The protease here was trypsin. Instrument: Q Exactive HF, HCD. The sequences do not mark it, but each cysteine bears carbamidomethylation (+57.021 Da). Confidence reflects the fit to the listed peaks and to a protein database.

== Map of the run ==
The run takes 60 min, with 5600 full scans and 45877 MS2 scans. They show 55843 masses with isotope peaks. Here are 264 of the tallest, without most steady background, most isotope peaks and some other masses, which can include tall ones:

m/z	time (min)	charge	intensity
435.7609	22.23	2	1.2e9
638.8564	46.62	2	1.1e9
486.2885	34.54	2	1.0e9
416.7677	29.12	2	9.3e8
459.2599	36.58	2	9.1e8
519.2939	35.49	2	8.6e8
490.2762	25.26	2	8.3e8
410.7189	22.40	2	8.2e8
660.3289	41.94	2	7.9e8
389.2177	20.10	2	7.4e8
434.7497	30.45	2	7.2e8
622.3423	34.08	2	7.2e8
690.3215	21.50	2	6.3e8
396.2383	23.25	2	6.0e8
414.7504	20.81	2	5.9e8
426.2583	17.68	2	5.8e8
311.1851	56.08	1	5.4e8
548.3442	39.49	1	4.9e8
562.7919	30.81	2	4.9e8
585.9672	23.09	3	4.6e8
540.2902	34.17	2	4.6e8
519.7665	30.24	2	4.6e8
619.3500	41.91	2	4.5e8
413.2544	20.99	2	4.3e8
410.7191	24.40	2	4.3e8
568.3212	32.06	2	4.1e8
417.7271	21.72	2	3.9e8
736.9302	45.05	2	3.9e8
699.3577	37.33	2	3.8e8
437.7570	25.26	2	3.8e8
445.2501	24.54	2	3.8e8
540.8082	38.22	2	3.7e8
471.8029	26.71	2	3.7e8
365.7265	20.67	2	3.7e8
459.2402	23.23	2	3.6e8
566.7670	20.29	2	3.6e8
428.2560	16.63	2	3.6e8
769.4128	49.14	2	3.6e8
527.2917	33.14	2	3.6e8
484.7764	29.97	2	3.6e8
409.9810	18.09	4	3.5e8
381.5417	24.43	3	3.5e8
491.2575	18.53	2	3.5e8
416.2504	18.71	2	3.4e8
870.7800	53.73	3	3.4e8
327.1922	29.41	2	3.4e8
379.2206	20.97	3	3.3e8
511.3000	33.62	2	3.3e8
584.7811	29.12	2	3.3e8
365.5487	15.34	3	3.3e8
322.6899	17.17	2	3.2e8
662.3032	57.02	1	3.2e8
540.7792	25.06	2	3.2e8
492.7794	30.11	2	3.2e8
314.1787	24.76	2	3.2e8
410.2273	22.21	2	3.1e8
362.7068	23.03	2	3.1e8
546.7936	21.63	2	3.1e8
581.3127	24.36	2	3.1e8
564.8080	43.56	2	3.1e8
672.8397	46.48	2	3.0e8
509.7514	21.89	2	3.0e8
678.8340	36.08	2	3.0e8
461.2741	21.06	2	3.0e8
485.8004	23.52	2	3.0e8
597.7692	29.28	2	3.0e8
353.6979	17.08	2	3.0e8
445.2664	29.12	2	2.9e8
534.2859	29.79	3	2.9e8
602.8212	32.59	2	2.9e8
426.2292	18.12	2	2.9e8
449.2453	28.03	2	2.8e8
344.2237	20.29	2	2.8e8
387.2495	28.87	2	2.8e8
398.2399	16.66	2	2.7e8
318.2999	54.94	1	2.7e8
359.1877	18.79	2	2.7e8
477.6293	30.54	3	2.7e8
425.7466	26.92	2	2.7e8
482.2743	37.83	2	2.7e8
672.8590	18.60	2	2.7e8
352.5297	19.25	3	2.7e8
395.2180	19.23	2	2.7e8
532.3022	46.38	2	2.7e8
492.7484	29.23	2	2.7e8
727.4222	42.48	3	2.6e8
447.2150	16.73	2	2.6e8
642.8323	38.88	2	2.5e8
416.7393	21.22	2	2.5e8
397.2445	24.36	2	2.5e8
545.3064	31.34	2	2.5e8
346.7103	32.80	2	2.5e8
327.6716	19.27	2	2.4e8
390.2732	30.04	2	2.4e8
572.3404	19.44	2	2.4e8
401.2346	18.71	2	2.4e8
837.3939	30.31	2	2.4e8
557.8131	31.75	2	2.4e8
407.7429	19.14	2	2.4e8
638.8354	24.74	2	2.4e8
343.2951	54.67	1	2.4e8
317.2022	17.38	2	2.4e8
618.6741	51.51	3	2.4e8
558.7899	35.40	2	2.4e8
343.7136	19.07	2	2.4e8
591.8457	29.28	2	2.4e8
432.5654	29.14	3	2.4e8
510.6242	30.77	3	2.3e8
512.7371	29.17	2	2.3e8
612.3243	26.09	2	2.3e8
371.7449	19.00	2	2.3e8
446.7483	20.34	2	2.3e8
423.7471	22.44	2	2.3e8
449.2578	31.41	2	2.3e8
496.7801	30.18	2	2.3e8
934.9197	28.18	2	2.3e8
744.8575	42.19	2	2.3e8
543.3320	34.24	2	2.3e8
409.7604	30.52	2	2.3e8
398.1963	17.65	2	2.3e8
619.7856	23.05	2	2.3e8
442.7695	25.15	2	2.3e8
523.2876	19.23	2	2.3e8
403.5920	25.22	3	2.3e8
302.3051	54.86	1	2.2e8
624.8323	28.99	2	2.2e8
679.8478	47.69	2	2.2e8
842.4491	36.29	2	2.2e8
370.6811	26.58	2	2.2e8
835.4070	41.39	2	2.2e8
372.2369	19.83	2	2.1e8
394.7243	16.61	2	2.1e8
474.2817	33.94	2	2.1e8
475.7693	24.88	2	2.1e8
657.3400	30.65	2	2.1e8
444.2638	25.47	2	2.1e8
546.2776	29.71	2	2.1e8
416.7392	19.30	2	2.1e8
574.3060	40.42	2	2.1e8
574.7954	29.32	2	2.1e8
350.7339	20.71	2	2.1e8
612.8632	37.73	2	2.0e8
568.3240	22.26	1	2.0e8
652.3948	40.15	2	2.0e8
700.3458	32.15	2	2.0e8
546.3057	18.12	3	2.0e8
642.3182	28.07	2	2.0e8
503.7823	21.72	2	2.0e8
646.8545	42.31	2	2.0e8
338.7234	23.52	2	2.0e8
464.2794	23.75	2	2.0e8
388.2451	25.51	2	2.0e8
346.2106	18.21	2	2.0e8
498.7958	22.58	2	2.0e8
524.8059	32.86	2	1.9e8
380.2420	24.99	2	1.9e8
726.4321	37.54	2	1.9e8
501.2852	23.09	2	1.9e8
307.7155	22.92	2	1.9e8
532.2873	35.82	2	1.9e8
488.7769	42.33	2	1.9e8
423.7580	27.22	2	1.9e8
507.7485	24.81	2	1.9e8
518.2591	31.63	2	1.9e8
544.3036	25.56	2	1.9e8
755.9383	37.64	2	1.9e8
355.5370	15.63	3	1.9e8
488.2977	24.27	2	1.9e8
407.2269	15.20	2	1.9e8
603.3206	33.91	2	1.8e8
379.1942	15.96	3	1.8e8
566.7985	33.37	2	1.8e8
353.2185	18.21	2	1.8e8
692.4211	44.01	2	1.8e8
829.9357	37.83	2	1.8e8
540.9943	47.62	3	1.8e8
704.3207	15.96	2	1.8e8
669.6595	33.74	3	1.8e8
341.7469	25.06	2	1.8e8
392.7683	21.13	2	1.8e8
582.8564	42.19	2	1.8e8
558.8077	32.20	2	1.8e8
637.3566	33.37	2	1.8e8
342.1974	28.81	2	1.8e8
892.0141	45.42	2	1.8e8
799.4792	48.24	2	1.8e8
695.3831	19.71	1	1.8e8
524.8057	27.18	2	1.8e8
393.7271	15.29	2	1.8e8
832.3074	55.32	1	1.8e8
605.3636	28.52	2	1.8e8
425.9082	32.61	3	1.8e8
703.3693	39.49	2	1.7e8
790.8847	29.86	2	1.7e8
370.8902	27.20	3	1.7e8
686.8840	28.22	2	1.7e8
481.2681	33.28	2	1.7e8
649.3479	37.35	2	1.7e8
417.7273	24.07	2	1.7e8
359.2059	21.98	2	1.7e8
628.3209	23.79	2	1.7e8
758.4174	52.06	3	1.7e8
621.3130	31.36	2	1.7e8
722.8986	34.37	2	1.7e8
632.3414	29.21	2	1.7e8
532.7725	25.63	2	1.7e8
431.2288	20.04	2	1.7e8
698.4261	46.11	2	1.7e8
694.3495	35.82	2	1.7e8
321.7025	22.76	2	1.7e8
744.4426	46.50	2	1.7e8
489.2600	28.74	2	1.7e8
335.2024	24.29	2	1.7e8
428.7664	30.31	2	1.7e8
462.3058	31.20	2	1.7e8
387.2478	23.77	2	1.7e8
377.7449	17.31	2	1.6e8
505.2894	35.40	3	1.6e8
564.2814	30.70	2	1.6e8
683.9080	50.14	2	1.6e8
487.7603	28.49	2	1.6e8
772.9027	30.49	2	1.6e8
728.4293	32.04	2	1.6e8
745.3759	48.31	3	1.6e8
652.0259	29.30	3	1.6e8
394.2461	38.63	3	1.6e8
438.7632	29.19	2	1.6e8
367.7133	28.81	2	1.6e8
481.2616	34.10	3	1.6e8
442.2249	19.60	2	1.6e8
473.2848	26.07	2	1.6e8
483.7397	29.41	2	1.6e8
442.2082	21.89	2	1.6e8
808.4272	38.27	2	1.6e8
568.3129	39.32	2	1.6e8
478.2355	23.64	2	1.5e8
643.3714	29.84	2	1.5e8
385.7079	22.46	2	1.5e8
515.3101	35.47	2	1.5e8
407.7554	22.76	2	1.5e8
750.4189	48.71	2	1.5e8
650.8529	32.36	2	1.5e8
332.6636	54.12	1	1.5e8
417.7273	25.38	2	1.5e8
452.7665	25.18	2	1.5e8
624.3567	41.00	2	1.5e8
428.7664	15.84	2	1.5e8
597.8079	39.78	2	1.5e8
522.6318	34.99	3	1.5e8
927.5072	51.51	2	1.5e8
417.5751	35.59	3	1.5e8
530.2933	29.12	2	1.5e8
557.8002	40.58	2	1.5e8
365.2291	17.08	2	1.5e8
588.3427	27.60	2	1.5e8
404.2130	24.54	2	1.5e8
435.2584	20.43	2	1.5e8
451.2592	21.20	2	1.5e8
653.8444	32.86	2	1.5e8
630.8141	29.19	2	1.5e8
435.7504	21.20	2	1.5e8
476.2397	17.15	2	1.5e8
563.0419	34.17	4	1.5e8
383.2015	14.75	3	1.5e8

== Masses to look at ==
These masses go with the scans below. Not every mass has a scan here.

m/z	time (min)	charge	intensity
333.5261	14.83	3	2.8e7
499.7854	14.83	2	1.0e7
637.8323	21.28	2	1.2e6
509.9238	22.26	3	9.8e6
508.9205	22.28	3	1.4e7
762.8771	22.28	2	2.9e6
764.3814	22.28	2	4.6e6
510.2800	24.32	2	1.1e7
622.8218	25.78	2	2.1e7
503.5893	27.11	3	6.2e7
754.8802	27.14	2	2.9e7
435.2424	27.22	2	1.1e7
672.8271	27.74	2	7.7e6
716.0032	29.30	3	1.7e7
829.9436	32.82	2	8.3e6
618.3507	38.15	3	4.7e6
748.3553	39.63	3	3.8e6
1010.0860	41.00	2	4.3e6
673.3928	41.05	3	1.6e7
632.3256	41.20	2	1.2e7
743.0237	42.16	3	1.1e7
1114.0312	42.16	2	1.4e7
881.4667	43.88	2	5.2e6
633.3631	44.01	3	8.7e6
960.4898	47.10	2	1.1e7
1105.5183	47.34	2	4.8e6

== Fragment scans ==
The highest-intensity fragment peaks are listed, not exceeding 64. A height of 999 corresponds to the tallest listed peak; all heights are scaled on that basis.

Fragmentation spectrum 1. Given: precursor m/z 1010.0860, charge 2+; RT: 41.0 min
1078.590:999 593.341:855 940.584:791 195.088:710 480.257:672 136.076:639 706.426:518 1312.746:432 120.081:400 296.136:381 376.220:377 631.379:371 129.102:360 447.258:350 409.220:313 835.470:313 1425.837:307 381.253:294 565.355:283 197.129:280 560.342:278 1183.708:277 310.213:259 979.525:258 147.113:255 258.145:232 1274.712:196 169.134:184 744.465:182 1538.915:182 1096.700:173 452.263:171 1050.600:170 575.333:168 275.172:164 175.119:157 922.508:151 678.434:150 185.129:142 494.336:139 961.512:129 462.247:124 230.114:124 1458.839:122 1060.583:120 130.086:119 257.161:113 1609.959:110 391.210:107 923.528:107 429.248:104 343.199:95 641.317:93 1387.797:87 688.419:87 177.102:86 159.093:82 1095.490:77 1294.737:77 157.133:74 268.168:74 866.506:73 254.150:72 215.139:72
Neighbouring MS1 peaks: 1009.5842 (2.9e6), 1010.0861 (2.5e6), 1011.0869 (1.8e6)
Fragment matches: 147.113 is y1 +K | 275.172 is y2 +Q | 376.220 is y3 +T | 447.258 is y4 +A | 560.342 is y5 +L | 631.379 is y6 +A | 744.465 is y7 +I | 940.584 is y9 +PV | 1183.708 is y12 +SGV | 1312.746 is y13 +E | 1425.837 is y14 +I | 1538.915 is y15 +L | 1609.959 is y16 +A | 195.088 is b2 +HG | 296.136 is b3 +T | 409.220 is b4 +L | 480.257 is b5 +A | 593.341 is b6 +L | 706.426 is b7 +I | 835.470 is b8 +E | 922.508 is b9 +S | 979.525 is b10 +G | 1078.590 is b11 +V | 1274.712 is b13 +PV | 1387.797 is b14 +I | 1458.839 is b15 +A | 129.102 is y1-H2O | 130.086 is y1-NH3 | 257.161 is y2-H2O | 258.145 is y2-NH3 | 429.248 is y4-H2O | 1294.737 is y13-H2O | 391.210 is b4-H2O | 462.247 is b5-H2O | 575.333 is b6-H2O | 688.419 is b7-H2O | 961.512 is b10-H2O | 1060.583 is b11-H2O | 452.263 is a5 | 678.434 is a7 | 1050.600 is a11 | 157.133 is internal LA-CO | 169.134 is internal VP-CO | 185.129 is internal LA | 197.129 is internal VP | 215.139 is internal TL | 230.114 is internal TQ | 254.150 is internal GVP | 310.213 is internal PVI | 343.199 is internal GTLA | 381.253 is internal PVIA | 494.336 is internal PVIAL
Potential peptides:
#1 HGTLALIESGVPVIALATQK isolated at M+1 (prob. 99%)

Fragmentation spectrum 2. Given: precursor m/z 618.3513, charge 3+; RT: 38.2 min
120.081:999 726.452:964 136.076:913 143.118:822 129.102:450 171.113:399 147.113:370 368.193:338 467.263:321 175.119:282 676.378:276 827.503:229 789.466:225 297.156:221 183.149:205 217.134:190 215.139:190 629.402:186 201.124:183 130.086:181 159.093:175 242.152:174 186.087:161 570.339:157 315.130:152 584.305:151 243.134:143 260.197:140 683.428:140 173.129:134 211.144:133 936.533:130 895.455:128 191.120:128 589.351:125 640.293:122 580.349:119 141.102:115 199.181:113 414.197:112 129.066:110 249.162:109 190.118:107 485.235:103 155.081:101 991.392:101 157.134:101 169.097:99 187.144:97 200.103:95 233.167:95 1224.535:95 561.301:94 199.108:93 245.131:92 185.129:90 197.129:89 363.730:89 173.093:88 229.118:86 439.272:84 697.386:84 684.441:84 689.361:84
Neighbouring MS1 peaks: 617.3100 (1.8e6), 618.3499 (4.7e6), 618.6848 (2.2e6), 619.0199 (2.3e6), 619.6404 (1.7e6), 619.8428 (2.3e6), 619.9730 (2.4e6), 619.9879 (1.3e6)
Fragment matches: 147.113 is y1 +K | 260.197 is y2 +I | 629.402 is y6 | 726.452 is y7 +P | 363.730 is y7^2+ | 827.503 is y8 +T | 171.113 is b2 +AV | 485.235 is b5 +GQE | 584.305 is b6 +V | 697.386 is b7 +L | 129.102 is y1-H2O | 130.086 is y1-NH3 | 895.455 is b9-H2O | 143.118 is a2 | 297.156 is internal PAQ | 315.130 is internal GQE | 368.193 is internal PAQA | 414.197 is internal VGQE | 467.263 is internal PAQAV | 580.349 is internal PAQAVI
Potential peptides:
#1 AVGQEVLESLTPAQAVIK (prob. 99%)

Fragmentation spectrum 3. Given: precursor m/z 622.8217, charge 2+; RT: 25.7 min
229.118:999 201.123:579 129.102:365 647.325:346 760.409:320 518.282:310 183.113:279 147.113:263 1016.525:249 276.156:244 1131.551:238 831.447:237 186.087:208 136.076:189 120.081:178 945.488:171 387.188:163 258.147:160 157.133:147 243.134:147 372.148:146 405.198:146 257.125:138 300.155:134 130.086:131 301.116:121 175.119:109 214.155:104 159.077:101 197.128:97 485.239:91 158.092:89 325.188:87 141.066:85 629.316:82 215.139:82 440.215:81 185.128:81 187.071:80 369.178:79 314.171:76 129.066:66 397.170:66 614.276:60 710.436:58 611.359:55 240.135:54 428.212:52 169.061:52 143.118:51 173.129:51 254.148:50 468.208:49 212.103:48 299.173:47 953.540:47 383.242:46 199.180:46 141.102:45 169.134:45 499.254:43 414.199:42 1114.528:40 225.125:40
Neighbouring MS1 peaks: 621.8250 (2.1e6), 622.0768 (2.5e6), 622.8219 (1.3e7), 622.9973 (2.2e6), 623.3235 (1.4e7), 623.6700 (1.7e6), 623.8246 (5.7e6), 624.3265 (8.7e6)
Fragment matches: 147.113 is y1 +K | 276.156 is y2 +E | 405.198 is y3 +E | 518.282 is y4 +L | 647.325 is y5 +E | 760.409 is y6 +L | 831.447 is y7 +A | 945.488 is y8 +N | 1016.525 is y9 +A | 1131.551 is y10 +D | 229.118 is b2 +ID | 300.155 is b3 +A | 414.199 is b4 +N | 485.239 is b5 +A | 129.102 is y1-H2O | 130.086 is y1-NH3 | 258.147 is y2-H2O | 387.188 is y3-H2O | 629.316 is y5-H2O | 1114.528 is y10-NH3 | 397.170 is b4-NH3 | 468.208 is b5-NH3 | 201.123 is a2 | 157.133 is internal AL-CO | 158.092 is internal AN-CO | 159.077 is internal DA-CO | 185.128 is internal AL | 186.087 is internal AN | 187.071 is internal DA | 215.139 is internal LE-CO | 225.125 is internal LE-H2O | 243.134 is internal LE | 257.125 is internal ANA | 299.173 is internal NAL | 301.116 is internal DAN | 314.171 is internal ALE | 428.212 is internal NALE
Potential peptides:
#1 IDANALELEEK (prob. 99%)

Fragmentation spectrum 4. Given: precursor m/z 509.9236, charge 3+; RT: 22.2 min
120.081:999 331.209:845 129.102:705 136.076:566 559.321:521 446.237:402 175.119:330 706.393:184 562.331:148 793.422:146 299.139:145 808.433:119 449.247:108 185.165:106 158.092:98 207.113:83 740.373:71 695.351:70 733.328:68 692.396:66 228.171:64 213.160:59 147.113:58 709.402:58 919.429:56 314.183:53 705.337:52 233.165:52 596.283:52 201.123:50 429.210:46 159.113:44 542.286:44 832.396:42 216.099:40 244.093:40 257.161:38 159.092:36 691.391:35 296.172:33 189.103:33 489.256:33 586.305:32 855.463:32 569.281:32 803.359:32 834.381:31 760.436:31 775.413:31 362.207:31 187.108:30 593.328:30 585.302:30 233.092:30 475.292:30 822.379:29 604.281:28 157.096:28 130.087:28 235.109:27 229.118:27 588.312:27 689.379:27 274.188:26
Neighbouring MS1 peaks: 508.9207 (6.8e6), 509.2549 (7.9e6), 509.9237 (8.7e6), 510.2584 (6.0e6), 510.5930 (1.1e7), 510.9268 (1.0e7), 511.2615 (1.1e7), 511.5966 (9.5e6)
Fragment matches: 175.119 is y1 +R | 274.188 is y2 +V | 331.209 is y3 +G | 446.237 is y4 +D | 559.321 is y5 +L | 706.393 is y6 +F | 793.422 is y7 +S | 228.171 is b2 +VK | 585.302 is b5 +NEN | 158.092 is y1-NH3 | 257.161 is y2-NH3 | 314.183 is y3-NH3 | 429.210 is y4-NH3 | 775.413 is y7-H2O | 129.102 is internal GV-CO | 157.096 is internal GV | 201.123 is internal LD-CO | 207.113 is internal SF-CO | 216.099 is internal NE-CO | 229.118 is internal LD | 235.109 is internal SF | 244.093 is internal NE | 120.081 is imm(F) | 586.305 is b5 iso1
Potential peptides:
#1 VKNENM(+15.99)SFLDGVR isolated at M+3 (prob. 99%)

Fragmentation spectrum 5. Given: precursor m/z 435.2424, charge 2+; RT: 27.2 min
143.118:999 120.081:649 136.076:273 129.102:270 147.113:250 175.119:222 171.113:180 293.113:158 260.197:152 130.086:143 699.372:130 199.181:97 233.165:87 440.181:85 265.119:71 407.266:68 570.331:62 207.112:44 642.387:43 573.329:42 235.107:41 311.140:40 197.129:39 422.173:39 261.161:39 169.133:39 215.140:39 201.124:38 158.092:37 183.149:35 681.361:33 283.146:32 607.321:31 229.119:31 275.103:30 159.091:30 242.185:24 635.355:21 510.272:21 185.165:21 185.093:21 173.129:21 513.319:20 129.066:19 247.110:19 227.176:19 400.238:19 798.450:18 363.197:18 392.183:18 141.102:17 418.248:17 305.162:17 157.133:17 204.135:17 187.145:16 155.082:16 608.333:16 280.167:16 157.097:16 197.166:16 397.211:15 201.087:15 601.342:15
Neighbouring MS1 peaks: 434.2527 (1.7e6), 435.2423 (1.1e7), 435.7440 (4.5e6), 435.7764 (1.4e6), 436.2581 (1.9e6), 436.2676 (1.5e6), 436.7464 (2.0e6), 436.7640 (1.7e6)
Fragment matches: 147.113 is y1 +K | 260.197 is y2 +I | 407.266 is y3 +F | 570.331 is y4 +Y | 699.372 is y5 +E | 798.450 is y6 +V | 171.113 is b2 +AV | 129.102 is y1-H2O | 130.086 is y1-NH3 | 242.185 is y2-H2O | 681.361 is y5-H2O | 143.118 is a2 | 201.124 is internal VE-CO | 229.119 is internal VE | 233.165 is internal FI-CO | 261.161 is internal FI | 265.119 is internal EY-CO | 275.103 is internal EY-H2O | 283.146 is internal YF-CO | 293.113 is internal EY | 311.140 is internal YF | 392.183 is internal VEY | 422.173 is internal EYF-H2O | 440.181 is internal EYF | 120.081 is imm(F) | 136.076 is imm(Y)
Potential peptides:
#1 AVEYFIK (prob. 70%)
#2 AVEYFLK (prob. 30%)

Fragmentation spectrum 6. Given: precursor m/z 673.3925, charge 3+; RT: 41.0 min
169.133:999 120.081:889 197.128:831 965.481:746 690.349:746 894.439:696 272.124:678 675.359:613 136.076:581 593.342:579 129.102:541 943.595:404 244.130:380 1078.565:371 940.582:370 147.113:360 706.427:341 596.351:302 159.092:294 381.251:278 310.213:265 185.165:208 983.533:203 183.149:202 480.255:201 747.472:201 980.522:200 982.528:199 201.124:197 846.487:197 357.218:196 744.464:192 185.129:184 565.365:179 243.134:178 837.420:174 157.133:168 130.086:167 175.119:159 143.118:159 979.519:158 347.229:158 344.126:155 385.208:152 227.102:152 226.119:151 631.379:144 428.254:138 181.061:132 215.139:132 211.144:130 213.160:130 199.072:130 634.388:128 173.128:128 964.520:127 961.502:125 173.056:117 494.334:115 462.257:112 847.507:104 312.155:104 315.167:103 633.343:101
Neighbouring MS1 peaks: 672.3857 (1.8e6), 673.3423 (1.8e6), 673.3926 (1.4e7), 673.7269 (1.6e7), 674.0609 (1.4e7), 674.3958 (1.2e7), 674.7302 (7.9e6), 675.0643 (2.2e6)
Fragment matches: 147.113 is y1 +K | 631.379 is y6 | 744.464 is y7 +I | 940.582 is y9 +PV | 480.255 is b5 | 593.342 is b6 +L | 706.427 is b7 +I | 979.519 is b10 +ESG | 129.102 is y1-H2O | 130.086 is y1-NH3 | 961.502 is b10-H2O
Potential peptides:
#1 HGTLALIESGVPVIALATQK (prob. 90%)

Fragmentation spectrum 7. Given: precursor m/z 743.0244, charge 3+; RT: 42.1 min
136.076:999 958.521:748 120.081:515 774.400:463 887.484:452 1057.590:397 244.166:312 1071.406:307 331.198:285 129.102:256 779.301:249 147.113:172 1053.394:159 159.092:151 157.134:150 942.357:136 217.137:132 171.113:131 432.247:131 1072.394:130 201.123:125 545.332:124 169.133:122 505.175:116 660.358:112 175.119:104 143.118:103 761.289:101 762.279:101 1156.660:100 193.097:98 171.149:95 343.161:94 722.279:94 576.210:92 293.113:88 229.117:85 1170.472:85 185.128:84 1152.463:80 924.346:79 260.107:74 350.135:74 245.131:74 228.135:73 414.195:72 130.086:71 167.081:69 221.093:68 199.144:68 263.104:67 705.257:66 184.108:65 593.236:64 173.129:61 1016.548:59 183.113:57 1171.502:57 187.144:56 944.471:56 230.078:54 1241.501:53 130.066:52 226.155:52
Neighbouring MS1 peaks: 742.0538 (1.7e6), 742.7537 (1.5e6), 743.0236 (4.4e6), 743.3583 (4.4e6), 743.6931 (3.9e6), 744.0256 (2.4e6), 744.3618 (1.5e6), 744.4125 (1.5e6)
Fragment matches: 147.113 is y1 +K | 244.166 is y2 +P | 331.198 is y3 +S | 432.247 is y4 +T | 545.332 is y5 +L | 660.358 is y6 +D | 774.400 is y7 +N | 887.484 is y8 +I | 958.521 is y9 +A | 1057.590 is y10 +V | 1156.660 is y11 +V | 260.107 is b2 +QM | 593.236 is b5 +FDA | 722.279 is b6 +E | 779.301 is b7 +G | 942.357 is b8 +Y | 1071.406 is b9 +E | 1170.472 is b10 +V | 129.102 is y1-H2O | 130.086 is y1-NH3 | 226.155 is y2-H2O | 505.175 is b4-NH3 | 576.210 is b5-NH3 | 705.257 is b6-NH3 | 761.289 is b7-H2O | 762.279 is b7-NH3 | 924.346 is b8-H2O | 1053.394 is b9-H2O | 1152.463 is b10-H2O | 143.118 is internal VA-CO | 157.134 is internal AI-CO | 171.113 is internal VA | 171.149 is internal VV-CO | 185.128 is internal AI | 193.097 is internal GY-CO | 199.144 is internal VV | 201.123 is internal EV-CO | 221.093 is internal GY | 228.135 is internal IN | 229.117 is internal EV | 230.078 is internal ND | 263.104 is internal FD | 293.113 is internal YE | 343.161 is internal IND | 350.135 is internal EGY | 414.195 is internal AIND | 120.081 is imm(F) | 136.076 is imm(Y)
Potential peptides:
#1 QMFDAEGYEVVAINDLTSPK (prob. 99%)

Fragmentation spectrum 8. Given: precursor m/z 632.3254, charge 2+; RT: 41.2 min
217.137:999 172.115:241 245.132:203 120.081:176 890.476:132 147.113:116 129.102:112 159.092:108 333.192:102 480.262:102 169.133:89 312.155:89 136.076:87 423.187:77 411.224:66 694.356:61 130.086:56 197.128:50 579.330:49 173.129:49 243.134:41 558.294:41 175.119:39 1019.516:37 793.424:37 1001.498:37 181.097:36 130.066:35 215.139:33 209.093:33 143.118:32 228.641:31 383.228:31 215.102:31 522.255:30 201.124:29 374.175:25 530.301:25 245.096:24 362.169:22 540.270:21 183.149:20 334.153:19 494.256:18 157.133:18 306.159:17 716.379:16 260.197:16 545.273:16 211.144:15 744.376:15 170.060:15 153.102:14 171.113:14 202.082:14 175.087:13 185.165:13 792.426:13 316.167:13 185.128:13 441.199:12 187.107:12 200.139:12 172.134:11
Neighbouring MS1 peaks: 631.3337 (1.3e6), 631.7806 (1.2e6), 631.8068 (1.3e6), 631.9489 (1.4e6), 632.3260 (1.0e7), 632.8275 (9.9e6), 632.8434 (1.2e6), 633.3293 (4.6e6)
Fragment matches: 147.113 is y1 +K | 333.192 is y2 +W | 480.262 is y3 +F | 579.330 is y4 +V | 694.356 is y5 +D | 793.424 is y6 +V | 890.476 is y7 +P | 1019.516 is y8 +E | 245.132 is b2 +MI | 374.175 is b3 +E | 129.102 is y1-H2O | 130.086 is y1-NH3 | 316.167 is y2-NH3 | 558.294 is y9-NH3^2+ | 217.137 is a2 | 169.133 is internal PV-CO | 187.107 is internal VD-CO | 197.128 is internal PV | 215.102 is internal VD | 215.139 is internal IE-CO | 243.134 is internal IE | 306.159 is internal FW-CO | 312.155 is internal PVD | 334.153 is internal FW | 362.169 is internal DVF | 411.224 is internal PVDV | 441.199 is internal EPVD | 744.376 is internal PVDVFW | 120.081 is imm(F) | 159.092 is imm(W)
Potential peptides:
#1 MIEPVDVFWK (prob. 99%)

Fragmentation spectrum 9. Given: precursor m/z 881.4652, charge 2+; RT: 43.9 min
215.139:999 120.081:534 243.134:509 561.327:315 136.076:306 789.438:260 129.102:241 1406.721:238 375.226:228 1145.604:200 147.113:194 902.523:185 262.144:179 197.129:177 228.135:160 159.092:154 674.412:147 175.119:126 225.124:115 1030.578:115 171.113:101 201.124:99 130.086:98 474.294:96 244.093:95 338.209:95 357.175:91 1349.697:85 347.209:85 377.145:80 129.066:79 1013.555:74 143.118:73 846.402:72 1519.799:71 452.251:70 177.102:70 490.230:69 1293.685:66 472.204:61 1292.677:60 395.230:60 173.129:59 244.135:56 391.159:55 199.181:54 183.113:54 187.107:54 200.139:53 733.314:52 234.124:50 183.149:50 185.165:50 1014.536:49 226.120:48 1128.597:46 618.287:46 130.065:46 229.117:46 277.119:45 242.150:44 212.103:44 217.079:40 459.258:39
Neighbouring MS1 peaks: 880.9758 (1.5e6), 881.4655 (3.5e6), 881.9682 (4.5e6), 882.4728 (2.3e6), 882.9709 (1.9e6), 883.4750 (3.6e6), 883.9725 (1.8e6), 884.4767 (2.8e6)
Fragment matches: 147.113 is y1 +K | 262.144 is y2 +D | 375.226 is y3 +L | 474.294 is y4 +V | 561.327 is y5 +S | 674.412 is y6 +I | 789.438 is y7 +D | 902.523 is y8 +L | 1030.578 is y9 +Q | 1145.604 is y10 +D | 1292.677 is y11 +F | 1349.697 is y12 +G | 1406.721 is y13 +G | 1519.799 is y14 +L | 243.134 is b2 +EI | 129.102 is y1-H2O | 130.086 is y1-NH3 | 1013.555 is y9-NH3 | 225.124 is b2-H2O | 338.209 is b3-H2O | 395.230 is b4-H2O | 452.251 is b5-H2O | 215.139 is a2 | 143.118 is internal LG-CO | 171.113 is internal LG | 173.129 is internal IS-CO | 183.113 is internal IS-H2O | 187.107 is internal SV | 201.124 is internal IS | 228.135 is internal LGG | 229.117 is internal LD | 242.150 is internal QL | 244.093 is internal DQ | 357.175 is internal DQL | 377.145 is internal GGFD | 472.204 is internal DQLD | 120.081 is imm(F) | 1293.685 is y11 iso1
Potential peptides:
#1 EILGGFDQLDISVLDK (prob. 80%)
#2 ELLGGFDQLDISVLDK (prob. 15%)

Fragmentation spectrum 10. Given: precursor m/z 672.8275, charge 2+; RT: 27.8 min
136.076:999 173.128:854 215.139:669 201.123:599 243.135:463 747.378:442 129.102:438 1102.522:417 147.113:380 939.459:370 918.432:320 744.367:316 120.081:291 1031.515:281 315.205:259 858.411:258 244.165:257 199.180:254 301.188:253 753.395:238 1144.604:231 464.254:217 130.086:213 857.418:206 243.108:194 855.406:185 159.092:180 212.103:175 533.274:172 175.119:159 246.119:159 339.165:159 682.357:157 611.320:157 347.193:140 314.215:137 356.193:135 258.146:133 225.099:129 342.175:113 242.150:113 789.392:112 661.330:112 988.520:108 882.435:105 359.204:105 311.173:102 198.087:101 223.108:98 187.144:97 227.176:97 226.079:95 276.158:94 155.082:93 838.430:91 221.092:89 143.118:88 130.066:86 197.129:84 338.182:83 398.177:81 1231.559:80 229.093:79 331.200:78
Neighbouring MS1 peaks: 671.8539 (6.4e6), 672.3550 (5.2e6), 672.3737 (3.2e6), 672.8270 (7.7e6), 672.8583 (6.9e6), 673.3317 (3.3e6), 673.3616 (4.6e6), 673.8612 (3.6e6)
Fragment matches: 147.113 is y1 +K | 244.165 is y2 +P | 301.188 is y3 +G | 464.254 is y4 +Y | 611.320 is y5 +F | 682.357 is y6 +A | 753.395 is y7 +A | 882.435 is y8 +E | 939.459 is y9 +G | 1102.522 is y10 +Y | 1231.559 is y11 +E | 243.135 is b2 +IE | 129.102 is y1-H2O | 130.086 is y1-NH3 | 215.139 is a2 | 120.081 is imm(F) | 136.076 is imm(Y)
Potential peptides:
#1 IEYGEAAFYGPK (prob. 99%)

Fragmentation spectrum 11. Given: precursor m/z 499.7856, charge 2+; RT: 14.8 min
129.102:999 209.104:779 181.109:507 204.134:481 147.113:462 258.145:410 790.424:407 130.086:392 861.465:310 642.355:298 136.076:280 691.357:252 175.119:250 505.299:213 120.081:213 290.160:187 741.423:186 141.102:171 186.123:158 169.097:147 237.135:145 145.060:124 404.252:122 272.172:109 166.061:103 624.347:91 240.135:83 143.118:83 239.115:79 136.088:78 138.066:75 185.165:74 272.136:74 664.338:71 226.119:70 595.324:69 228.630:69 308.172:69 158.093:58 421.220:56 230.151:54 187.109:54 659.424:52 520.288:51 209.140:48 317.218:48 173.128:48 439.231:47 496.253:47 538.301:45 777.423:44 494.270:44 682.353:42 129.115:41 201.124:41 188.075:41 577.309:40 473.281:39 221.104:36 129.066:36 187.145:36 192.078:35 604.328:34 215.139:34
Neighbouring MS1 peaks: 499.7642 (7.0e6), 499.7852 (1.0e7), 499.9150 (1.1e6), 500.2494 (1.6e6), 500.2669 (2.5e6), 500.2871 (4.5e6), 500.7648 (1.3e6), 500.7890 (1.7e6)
Fragment matches: 147.113 is y1 +K | 204.134 is y2 +G | 317.218 is y3 +I | 404.252 is y4 +S | 505.299 is y5 +T | 642.355 is y6 +H | 741.423 is y7 +V | 145.060 is b2 +SG | 258.145 is b3 +I | 494.270 is b5 +VH | 595.324 is b6 +T | 682.353 is b7 +S | 129.102 is y1-H2O | 130.086 is y1-NH3 | 186.123 is y2-H2O | 187.109 is y2-NH3 | 624.347 is y6-H2O | 240.135 is b3-H2O | 577.309 is b6-H2O | 664.338 is b7-H2O | 777.423 is b8-H2O | 230.151 is a3 | 439.231 is internal HTSI
Potential peptides:
#1 SGIVHTSIGK (prob. 99%)

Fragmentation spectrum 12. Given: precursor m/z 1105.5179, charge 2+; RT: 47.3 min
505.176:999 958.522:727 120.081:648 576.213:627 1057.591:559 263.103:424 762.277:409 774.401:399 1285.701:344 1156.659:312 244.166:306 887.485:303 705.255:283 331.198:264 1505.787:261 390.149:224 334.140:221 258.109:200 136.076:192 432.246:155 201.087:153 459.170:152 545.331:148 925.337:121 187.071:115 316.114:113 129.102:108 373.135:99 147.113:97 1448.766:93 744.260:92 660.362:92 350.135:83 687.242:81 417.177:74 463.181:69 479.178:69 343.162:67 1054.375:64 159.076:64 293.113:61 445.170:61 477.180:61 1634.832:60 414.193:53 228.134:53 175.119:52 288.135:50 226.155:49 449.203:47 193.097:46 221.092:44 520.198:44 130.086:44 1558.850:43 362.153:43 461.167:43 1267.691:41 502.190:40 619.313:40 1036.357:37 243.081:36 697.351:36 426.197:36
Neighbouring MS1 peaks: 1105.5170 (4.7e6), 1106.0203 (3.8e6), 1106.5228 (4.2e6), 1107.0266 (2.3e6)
Relative to scan 7, this peptide measures about 17.03 Da lighter. The peaks in common include that scan's y4, y5, y6, y7, y8, y9, y10 and y11. Shifted by that mass: scan 7's b2 to 243.081, b5 to 576.213, b6 to 705.255, b7 to 762.277, b8 to 925.337.
Fragment matches: 147.113 is y1 +K | 244.166 is y2 +P | 331.198 is y3 +S | 432.246 is y4 +T | 545.331 is y5 +L | 660.362 is y6 +D | 774.401 is y7 +N | 887.485 is y8 +I | 958.522 is y9 +A | 1057.591 is y10 +V | 1156.659 is y11 +V | 1285.701 is y12 +E | 1448.766 is y13 +Y | 1505.787 is y14 +G | 1634.832 is y15 +E | 243.081 is b2 +(-17.03)-QM | 390.149 is b3 +F | 505.176 is b4 +D | 576.213 is b5 +A | 705.255 is b6 +E | 762.277 is b7 +G | 925.337 is b8 +Y | 1054.375 is b9 +E | 129.102 is y1-H2O | 130.086 is y1-NH3 | 226.155 is y2-H2O | 1267.691 is y12-H2O | 687.242 is b6-H2O | 744.260 is b7-H2O | 362.153 is a3 | 477.180 is a4 | 159.076 is internal DA-CO | 187.071 is internal DA | 193.097 is internal GY-CO | 201.087 is internal AE | 221.092 is internal GY | 228.134 is internal IN | 258.109 is internal AEG | 263.103 is internal FD | 293.113 is internal YE | 316.114 is internal DAE | 334.140 is internal FDA | 343.162 is internal IND | 350.135 is internal EGY | 373.135 is internal DAEG | 449.203 is internal GYEV | 463.181 is internal FDAE | 479.178 is internal EGYE | 120.081 is imm(F) | 136.076 is imm(Y)
Potential peptides:
#1 (-17.03)-QMFDAEGYEVVAINDLTSPK (prob. 99%)

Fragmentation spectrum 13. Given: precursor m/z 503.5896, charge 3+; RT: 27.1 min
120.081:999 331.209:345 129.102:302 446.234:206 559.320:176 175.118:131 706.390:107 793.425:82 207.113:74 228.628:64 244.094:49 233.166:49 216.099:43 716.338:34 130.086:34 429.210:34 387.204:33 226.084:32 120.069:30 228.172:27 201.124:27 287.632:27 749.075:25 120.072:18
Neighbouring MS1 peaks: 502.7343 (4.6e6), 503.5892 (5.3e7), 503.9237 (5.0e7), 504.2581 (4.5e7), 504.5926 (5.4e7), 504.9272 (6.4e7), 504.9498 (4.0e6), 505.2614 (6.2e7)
Fragment matches: 175.118 is y1 +R | 331.209 is y3 +GV | 446.234 is y4 +D | 559.320 is y5 +L | 706.390 is y6 +F | 793.425 is y7 +S | 228.172 is b2 +VK | 716.338 is b6 | 429.210 is y4-NH3 | 216.099 is internal NE-CO | 226.084 is internal NE-H2O | 244.094 is internal NE | 120.081 is imm(F)
Potential peptides:
#1 VKNENMSFLDGVR (prob. 99%)

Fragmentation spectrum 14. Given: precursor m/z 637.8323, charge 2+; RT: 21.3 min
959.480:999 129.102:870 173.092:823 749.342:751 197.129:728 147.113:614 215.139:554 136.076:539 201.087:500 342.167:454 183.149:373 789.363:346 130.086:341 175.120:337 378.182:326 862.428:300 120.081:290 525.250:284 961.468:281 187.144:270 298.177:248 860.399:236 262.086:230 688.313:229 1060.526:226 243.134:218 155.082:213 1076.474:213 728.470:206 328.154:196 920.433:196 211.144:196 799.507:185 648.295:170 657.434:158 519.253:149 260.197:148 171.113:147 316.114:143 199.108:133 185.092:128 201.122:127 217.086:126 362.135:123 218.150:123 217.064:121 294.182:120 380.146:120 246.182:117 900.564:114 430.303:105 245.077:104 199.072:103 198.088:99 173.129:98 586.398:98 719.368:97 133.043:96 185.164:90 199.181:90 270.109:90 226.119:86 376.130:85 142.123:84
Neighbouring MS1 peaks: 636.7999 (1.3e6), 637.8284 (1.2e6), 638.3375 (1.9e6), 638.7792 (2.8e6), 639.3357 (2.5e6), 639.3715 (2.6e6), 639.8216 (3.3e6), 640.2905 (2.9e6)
Fragment matches: 175.120 is y1 +R | 519.253 is y4 +EQS | 648.295 is y5 +E | 749.342 is y6 +T | 862.428 is y7 +L | 959.480 is y8 +P | 1060.526 is y9 +T | 215.139 is b2 +IT | 197.129 is b2-H2O | 298.177 is b3-H2O | 187.144 is a2
Potential peptides:
#1 ITTPLTEEQSR (prob. 99%)

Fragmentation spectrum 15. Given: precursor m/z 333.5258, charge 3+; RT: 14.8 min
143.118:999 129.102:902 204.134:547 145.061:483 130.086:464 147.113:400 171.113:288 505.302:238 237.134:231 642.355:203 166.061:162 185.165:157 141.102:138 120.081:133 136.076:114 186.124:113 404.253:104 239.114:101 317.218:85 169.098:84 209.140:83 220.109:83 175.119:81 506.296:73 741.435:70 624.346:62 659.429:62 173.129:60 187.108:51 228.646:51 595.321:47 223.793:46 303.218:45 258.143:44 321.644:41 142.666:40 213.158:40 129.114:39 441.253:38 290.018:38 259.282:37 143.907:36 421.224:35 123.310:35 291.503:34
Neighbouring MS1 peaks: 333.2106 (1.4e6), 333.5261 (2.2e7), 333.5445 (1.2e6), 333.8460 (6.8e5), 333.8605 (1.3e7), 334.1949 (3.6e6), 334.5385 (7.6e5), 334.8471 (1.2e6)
Same neutral mass as scan 11, in a different charge state and at about the same time. Shared peaks include that scan's b6, y1, y2, y3, y4, y5, y6 and y7.
Fragment matches: 147.113 is y1 +K | 204.134 is y2 +G | 317.218 is y3 +I | 404.253 is y4 +S | 505.302 is y5 +T | 642.355 is y6 +H | 741.435 is y7 +V | 145.061 is b2 +SG | 258.143 is b3 +I | 595.321 is b6 +VHT | 129.102 is y1-H2O | 130.086 is y1-NH3 | 186.124 is y2-H2O | 187.108 is y2-NH3 | 624.346 is y6-H2O
Potential peptides:
#1 SGIVHTSIGK (prob. 99%)

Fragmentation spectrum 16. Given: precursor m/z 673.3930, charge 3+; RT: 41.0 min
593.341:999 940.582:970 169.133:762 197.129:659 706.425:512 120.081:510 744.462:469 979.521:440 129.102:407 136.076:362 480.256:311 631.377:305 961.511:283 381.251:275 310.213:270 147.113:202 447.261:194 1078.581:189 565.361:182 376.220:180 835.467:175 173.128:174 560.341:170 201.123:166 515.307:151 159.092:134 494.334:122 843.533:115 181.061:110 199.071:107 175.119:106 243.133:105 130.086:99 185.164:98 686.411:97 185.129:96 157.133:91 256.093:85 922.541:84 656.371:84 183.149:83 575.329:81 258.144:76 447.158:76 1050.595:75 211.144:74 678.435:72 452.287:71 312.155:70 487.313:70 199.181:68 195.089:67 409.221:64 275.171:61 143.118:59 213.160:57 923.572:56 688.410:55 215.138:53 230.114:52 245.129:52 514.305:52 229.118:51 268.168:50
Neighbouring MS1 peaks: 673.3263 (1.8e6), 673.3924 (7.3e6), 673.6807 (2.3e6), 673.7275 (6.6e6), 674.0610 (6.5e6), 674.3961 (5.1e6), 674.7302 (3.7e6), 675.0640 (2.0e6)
Same precursor as scan 6 and at about the same time. Recurring here: that scan's b5, b6, b7, b10, y1, y6, y7 and y9.
Fragment matches: 147.113 is y1 +K | 275.171 is y2 +Q | 376.220 is y3 +T | 447.261 is y4 +A | 560.341 is y5 +L | 631.377 is y6 +A | 744.462 is y7 +I | 843.533 is y8 +V | 940.582 is y9 +P | 195.089 is b2 +HG | 409.221 is b4 +TL | 480.256 is b5 +A | 593.341 is b6 +L | 706.425 is b7 +I | 835.467 is b8 +E | 979.521 is b10 +SG | 1078.581 is b11 +V | 129.102 is y1-H2O | 130.086 is y1-NH3 | 258.144 is y2-NH3 | 575.329 is b6-H2O | 688.410 is b7-H2O | 961.511 is b10-H2O | 1050.595 is a11 | 157.133 is internal LA-CO | 169.133 is internal VP-CO | 185.129 is internal LA | 185.164 is internal VI-CO | 197.129 is internal VP | 213.160 is internal VI | 215.138 is internal TL | 230.114 is internal TQ | 243.133 is internal IE | 310.213 is internal PVI | 381.251 is internal PVIA | 494.334 is internal PVIAL
Potential peptides:
#1 HGTLALIESGVPVIALATQK (prob. 99%)

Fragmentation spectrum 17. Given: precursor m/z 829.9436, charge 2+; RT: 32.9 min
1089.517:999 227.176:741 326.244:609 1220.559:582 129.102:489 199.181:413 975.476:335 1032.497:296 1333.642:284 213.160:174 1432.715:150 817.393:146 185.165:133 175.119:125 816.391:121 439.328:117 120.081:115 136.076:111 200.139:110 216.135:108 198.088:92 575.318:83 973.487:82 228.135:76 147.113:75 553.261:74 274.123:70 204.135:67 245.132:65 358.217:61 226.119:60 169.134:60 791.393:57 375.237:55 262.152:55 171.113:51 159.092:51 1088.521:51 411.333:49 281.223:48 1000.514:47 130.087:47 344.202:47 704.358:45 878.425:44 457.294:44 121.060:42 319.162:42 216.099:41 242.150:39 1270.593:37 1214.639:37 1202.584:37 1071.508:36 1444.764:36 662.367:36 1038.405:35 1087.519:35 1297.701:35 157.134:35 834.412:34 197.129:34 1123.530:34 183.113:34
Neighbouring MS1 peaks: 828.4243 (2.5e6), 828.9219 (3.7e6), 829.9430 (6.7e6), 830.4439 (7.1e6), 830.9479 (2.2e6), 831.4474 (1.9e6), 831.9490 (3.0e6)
Fragment matches: 175.119 is y1 +R | 262.152 is y2 +S | 375.237 is y3 +I | 575.318 is y5 +AE | 704.358 is y6 +E | 791.393 is y7 +S | 878.425 is y8 +S | 975.476 is y9 +P | 1032.497 is y10 +G | 1089.517 is y11 +G | 1220.559 is y12 +M | 1333.642 is y13 +L | 1432.715 is y14 +V | 227.176 is b2 +II | 326.244 is b3 +V | 439.328 is b4 +L | 1071.508 is y11-H2O | 199.181 is a2 | 411.333 is a4 | 185.165 is internal IV-CO | 213.160 is internal IV | 245.132 is internal LM | 344.202 is internal VLM
Potential peptides:
#1 IIVLMGGPSSEAEISR (prob. 99%)

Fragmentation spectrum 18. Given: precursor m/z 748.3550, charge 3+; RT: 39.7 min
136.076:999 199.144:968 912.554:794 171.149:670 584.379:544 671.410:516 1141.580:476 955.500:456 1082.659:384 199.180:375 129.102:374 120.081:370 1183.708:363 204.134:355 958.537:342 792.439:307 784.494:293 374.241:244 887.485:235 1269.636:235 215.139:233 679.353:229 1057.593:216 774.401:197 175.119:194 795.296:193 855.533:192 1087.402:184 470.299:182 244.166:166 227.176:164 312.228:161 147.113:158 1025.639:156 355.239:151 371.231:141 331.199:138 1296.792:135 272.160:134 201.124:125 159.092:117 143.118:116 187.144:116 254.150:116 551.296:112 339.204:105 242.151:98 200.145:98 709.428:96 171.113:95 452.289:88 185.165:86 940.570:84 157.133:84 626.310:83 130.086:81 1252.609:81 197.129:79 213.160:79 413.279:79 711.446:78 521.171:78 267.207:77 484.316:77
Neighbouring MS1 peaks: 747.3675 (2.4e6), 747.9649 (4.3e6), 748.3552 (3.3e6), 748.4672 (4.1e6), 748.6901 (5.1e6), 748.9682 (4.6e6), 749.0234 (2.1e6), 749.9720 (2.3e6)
Relative to scan 7, the neutral mass is about 15.99 Da heavier. The peaks in common include scan 7's y1, y2, y3, y7, y8 and y10. Shifted by that mass: that scan's b7 to 795.296, b9 to 1087.402.
Fragment matches: 147.113 is y1 +K | 244.166 is y2 +P | 331.199 is y3 +S | 774.401 is y7 | 887.485 is y8 +I | 1057.593 is y10 +VA | 795.296 is b7 | 1087.402 is b9 +YE | 129.102 is y1-H2O | 130.086 is y1-NH3 | 521.171 is b4-NH3 | 120.081 is imm(F) | 136.076 is imm(Y)
Potential peptides:
#1 QM(+15.99)FDAEGYEVVAINDLTSPK (prob. 90%)
Further peaks fit a co-eluting peptide: VVITGLGAISPIGIGK/2 at m/z 747.97, with 199.144 is b2 | 204.134 is y2 | 312.228 is b3 | 374.241 is y4 | 413.279 is b4 | 470.299 is b5 | 584.379 is y6 | 671.410 is y7 | 711.446 is b8 | 784.494 is y8 | 855.533 is y9 | 912.554 is y10 | 1025.639 is y11 | 1082.659 is y12 | 1183.708 is y13 | 1296.792 is y14

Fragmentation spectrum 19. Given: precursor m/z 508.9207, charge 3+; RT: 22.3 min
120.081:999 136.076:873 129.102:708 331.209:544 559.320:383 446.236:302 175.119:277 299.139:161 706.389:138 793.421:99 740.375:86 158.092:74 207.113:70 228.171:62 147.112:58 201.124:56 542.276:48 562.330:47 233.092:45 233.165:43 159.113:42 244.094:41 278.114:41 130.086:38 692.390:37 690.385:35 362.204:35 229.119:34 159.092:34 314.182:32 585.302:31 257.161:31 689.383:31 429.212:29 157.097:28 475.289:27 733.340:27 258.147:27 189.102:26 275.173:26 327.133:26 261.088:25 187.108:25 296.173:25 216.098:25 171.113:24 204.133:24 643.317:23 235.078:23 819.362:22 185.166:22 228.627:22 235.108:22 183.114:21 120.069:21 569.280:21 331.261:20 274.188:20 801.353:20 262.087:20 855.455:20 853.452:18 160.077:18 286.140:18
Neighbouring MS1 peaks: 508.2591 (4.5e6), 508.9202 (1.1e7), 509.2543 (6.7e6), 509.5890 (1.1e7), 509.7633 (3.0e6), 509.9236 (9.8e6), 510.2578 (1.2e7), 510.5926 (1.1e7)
Against scan 13, this peptide measures about 15.99 Da heavier. Recurring here: that scan's b2, y1, y3, y4, y5, y6 and y7.
Fragment matches: 175.119 is y1 +R | 274.188 is y2 +V | 331.209 is y3 +G | 446.236 is y4 +D | 559.320 is y5 +L | 706.389 is y6 +F | 793.421 is y7 +S | 228.171 is b2 +VK | 585.302 is b5 +NEN | 819.362 is b7 +M(+15.99)S | 158.092 is y1-NH3 | 257.161 is y2-NH3 | 314.182 is y3-NH3 | 429.212 is y4-NH3 | 801.353 is b7-H2O | 129.102 is internal GV-CO | 157.097 is internal GV | 201.124 is internal LD-CO | 207.113 is internal SF-CO | 216.098 is internal NE-CO | 229.119 is internal LD | 235.108 is internal SF | 244.094 is internal NE | 262.087 is internal NM(+15.99) | 286.140 is internal LDG | 120.081 is imm(F)
Potential peptides:
#1 VKNENM(+15.99)SFLDGVR (prob. 99%)

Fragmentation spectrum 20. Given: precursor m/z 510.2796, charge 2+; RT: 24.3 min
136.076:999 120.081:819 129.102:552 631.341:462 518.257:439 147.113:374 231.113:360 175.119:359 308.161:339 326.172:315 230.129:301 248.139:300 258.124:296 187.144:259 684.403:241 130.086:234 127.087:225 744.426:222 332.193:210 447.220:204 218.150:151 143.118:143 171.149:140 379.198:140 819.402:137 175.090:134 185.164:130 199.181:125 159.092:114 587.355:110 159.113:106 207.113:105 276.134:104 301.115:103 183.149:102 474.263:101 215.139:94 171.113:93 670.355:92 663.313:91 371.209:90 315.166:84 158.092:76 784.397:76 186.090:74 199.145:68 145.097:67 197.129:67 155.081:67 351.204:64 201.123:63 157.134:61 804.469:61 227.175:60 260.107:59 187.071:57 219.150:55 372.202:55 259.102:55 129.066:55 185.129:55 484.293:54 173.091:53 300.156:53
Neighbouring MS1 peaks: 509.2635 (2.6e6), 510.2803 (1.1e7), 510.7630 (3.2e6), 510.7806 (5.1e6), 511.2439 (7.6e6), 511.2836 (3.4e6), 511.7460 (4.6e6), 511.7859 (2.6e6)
Fragment matches: 147.113 is y1 +K | 218.150 is y2 +A | 631.341 is y6 | 744.426 is y7 +L | 276.134 is b2 +QF | 129.102 is y1-H2O | 130.086 is y1-NH3 | 201.123 is y2-NH3 | 258.124 is b2-H2O | 371.209 is b3-H2O | 784.397 is b7-H2O | 248.139 is a2 | 120.081 is imm(F)
Potential peptides:
#1 QFLQTPSAK (prob. 98%)

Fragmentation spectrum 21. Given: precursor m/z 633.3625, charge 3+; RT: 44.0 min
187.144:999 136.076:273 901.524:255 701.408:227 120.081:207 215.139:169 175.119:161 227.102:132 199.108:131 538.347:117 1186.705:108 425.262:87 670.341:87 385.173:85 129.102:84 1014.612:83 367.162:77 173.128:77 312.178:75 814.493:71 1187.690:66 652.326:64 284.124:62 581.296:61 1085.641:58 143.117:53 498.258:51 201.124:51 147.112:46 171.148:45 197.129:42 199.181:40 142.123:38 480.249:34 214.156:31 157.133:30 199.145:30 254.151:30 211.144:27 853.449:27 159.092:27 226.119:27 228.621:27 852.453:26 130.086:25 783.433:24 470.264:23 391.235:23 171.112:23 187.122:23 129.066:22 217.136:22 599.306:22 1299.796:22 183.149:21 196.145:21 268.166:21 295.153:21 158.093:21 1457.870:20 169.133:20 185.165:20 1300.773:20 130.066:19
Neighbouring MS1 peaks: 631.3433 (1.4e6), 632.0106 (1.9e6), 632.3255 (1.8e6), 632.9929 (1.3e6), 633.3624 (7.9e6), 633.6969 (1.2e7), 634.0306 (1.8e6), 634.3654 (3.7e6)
Fragment matches: 175.119 is y1 +R | 312.178 is y2 +H | 425.262 is y3 +I | 538.347 is y4 +L | 701.408 is y5 +Y | 814.493 is y6 +I | 901.524 is y7 +S | 1014.612 is y8 +I | 1085.641 is y9 +A | 1186.705 is y10 +T | 1299.796 is y11 +I | 215.139 is b2 +TL | 498.258 is b5 +PEG | 599.306 is b6 +T | 158.093 is y1-NH3 | 295.153 is y2-NH3 | 197.129 is b2-H2O | 480.249 is b5-H2O | 581.296 is b6-H2O | 187.144 is a2 | 470.264 is a5 | 173.128 is internal IS-CO | 183.149 is internal LP-CO | 199.108 is internal PE-CO | 201.124 is internal IS | 211.144 is internal LP | 227.102 is internal PE | 284.124 is internal PEG | 385.173 is internal PEGT | 136.076 is imm(Y)
Potential peptides:
#1 TLPEGTITAISIYLIHR (prob. 99%)

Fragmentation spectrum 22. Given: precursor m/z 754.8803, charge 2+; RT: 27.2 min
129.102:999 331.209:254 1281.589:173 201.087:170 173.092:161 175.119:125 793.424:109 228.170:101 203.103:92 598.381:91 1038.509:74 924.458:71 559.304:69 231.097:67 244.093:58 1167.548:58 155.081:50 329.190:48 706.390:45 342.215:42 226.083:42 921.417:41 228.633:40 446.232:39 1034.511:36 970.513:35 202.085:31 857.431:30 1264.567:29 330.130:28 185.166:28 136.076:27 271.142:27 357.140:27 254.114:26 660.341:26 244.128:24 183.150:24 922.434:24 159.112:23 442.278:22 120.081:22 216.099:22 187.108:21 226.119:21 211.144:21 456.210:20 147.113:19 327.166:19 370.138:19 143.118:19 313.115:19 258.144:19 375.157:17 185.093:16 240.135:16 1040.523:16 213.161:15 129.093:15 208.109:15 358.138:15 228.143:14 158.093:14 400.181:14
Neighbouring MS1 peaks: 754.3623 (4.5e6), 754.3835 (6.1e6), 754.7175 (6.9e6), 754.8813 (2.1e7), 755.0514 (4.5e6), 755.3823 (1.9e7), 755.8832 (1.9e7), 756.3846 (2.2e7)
Same neutral mass as scan 13, in a different charge state and at about the same time. Recurring here: that scan's b2, y1, y3, y4, y6 and y7.
Fragment matches: 175.119 is y1 +R | 331.209 is y3 +GV | 446.232 is y4 +D | 706.390 is y6 +FL | 793.424 is y7 +S | 924.458 is y8 +M | 1038.509 is y9 +N | 1167.548 is y10 +E | 1281.589 is y11 +N | 228.170 is b2 +VK | 342.215 is b3 +N | 158.093 is y1-NH3 | 1264.567 is y11-NH3 | 211.144 is b2-NH3 | 358.138 is internal NEN | 120.081 is imm(F)
Potential peptides:
#1 VKNENMSFLDGVR (prob. 99%)

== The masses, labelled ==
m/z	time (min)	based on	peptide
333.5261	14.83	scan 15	SGIVHTSIGK
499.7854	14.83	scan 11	SGIVHTSIGK
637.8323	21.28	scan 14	ITTPLTEEQSR
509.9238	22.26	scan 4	VKNENM(+15.99)SFLDGVR isolated at M+3
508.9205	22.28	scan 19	VKNENM(+15.99)SFLDGVR
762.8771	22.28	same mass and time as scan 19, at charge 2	VKNENM(+15.99)SFLDGVR
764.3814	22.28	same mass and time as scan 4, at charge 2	VKNENM(+15.99)SFLDGVR isolated at M+3
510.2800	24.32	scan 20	QFLQTPSAK
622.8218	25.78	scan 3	IDANALELEEK
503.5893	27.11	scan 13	VKNENMSFLDGVR
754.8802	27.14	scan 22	VKNENMSFLDGVR
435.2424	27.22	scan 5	AVEYFIK (I or L uncertain)
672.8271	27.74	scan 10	IEYGEAAFYGPK
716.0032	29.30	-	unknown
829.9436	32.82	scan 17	IIVLMGGPSSEAEISR
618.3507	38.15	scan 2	AVGQEVLESLTPAQAVIK
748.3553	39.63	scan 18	QM(+15.99)FDAEGYEVVAINDLTSPK
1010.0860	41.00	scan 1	HGTLALIESGVPVIALATQK isolated at M+1
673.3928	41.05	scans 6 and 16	HGTLALIESGVPVIALATQK
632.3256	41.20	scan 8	MIEPVDVFWK
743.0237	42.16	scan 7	QMFDAEGYEVVAINDLTSPK
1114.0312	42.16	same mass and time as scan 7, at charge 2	QMFDAEGYEVVAINDLTSPK
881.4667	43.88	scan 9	EILGGFDQLDISVLDK (I or L uncertain)
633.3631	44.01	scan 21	TLPEGTITAISIYLIHR
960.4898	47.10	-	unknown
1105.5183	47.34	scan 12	(-17.03)-QMFDAEGYEVVAINDLTSPK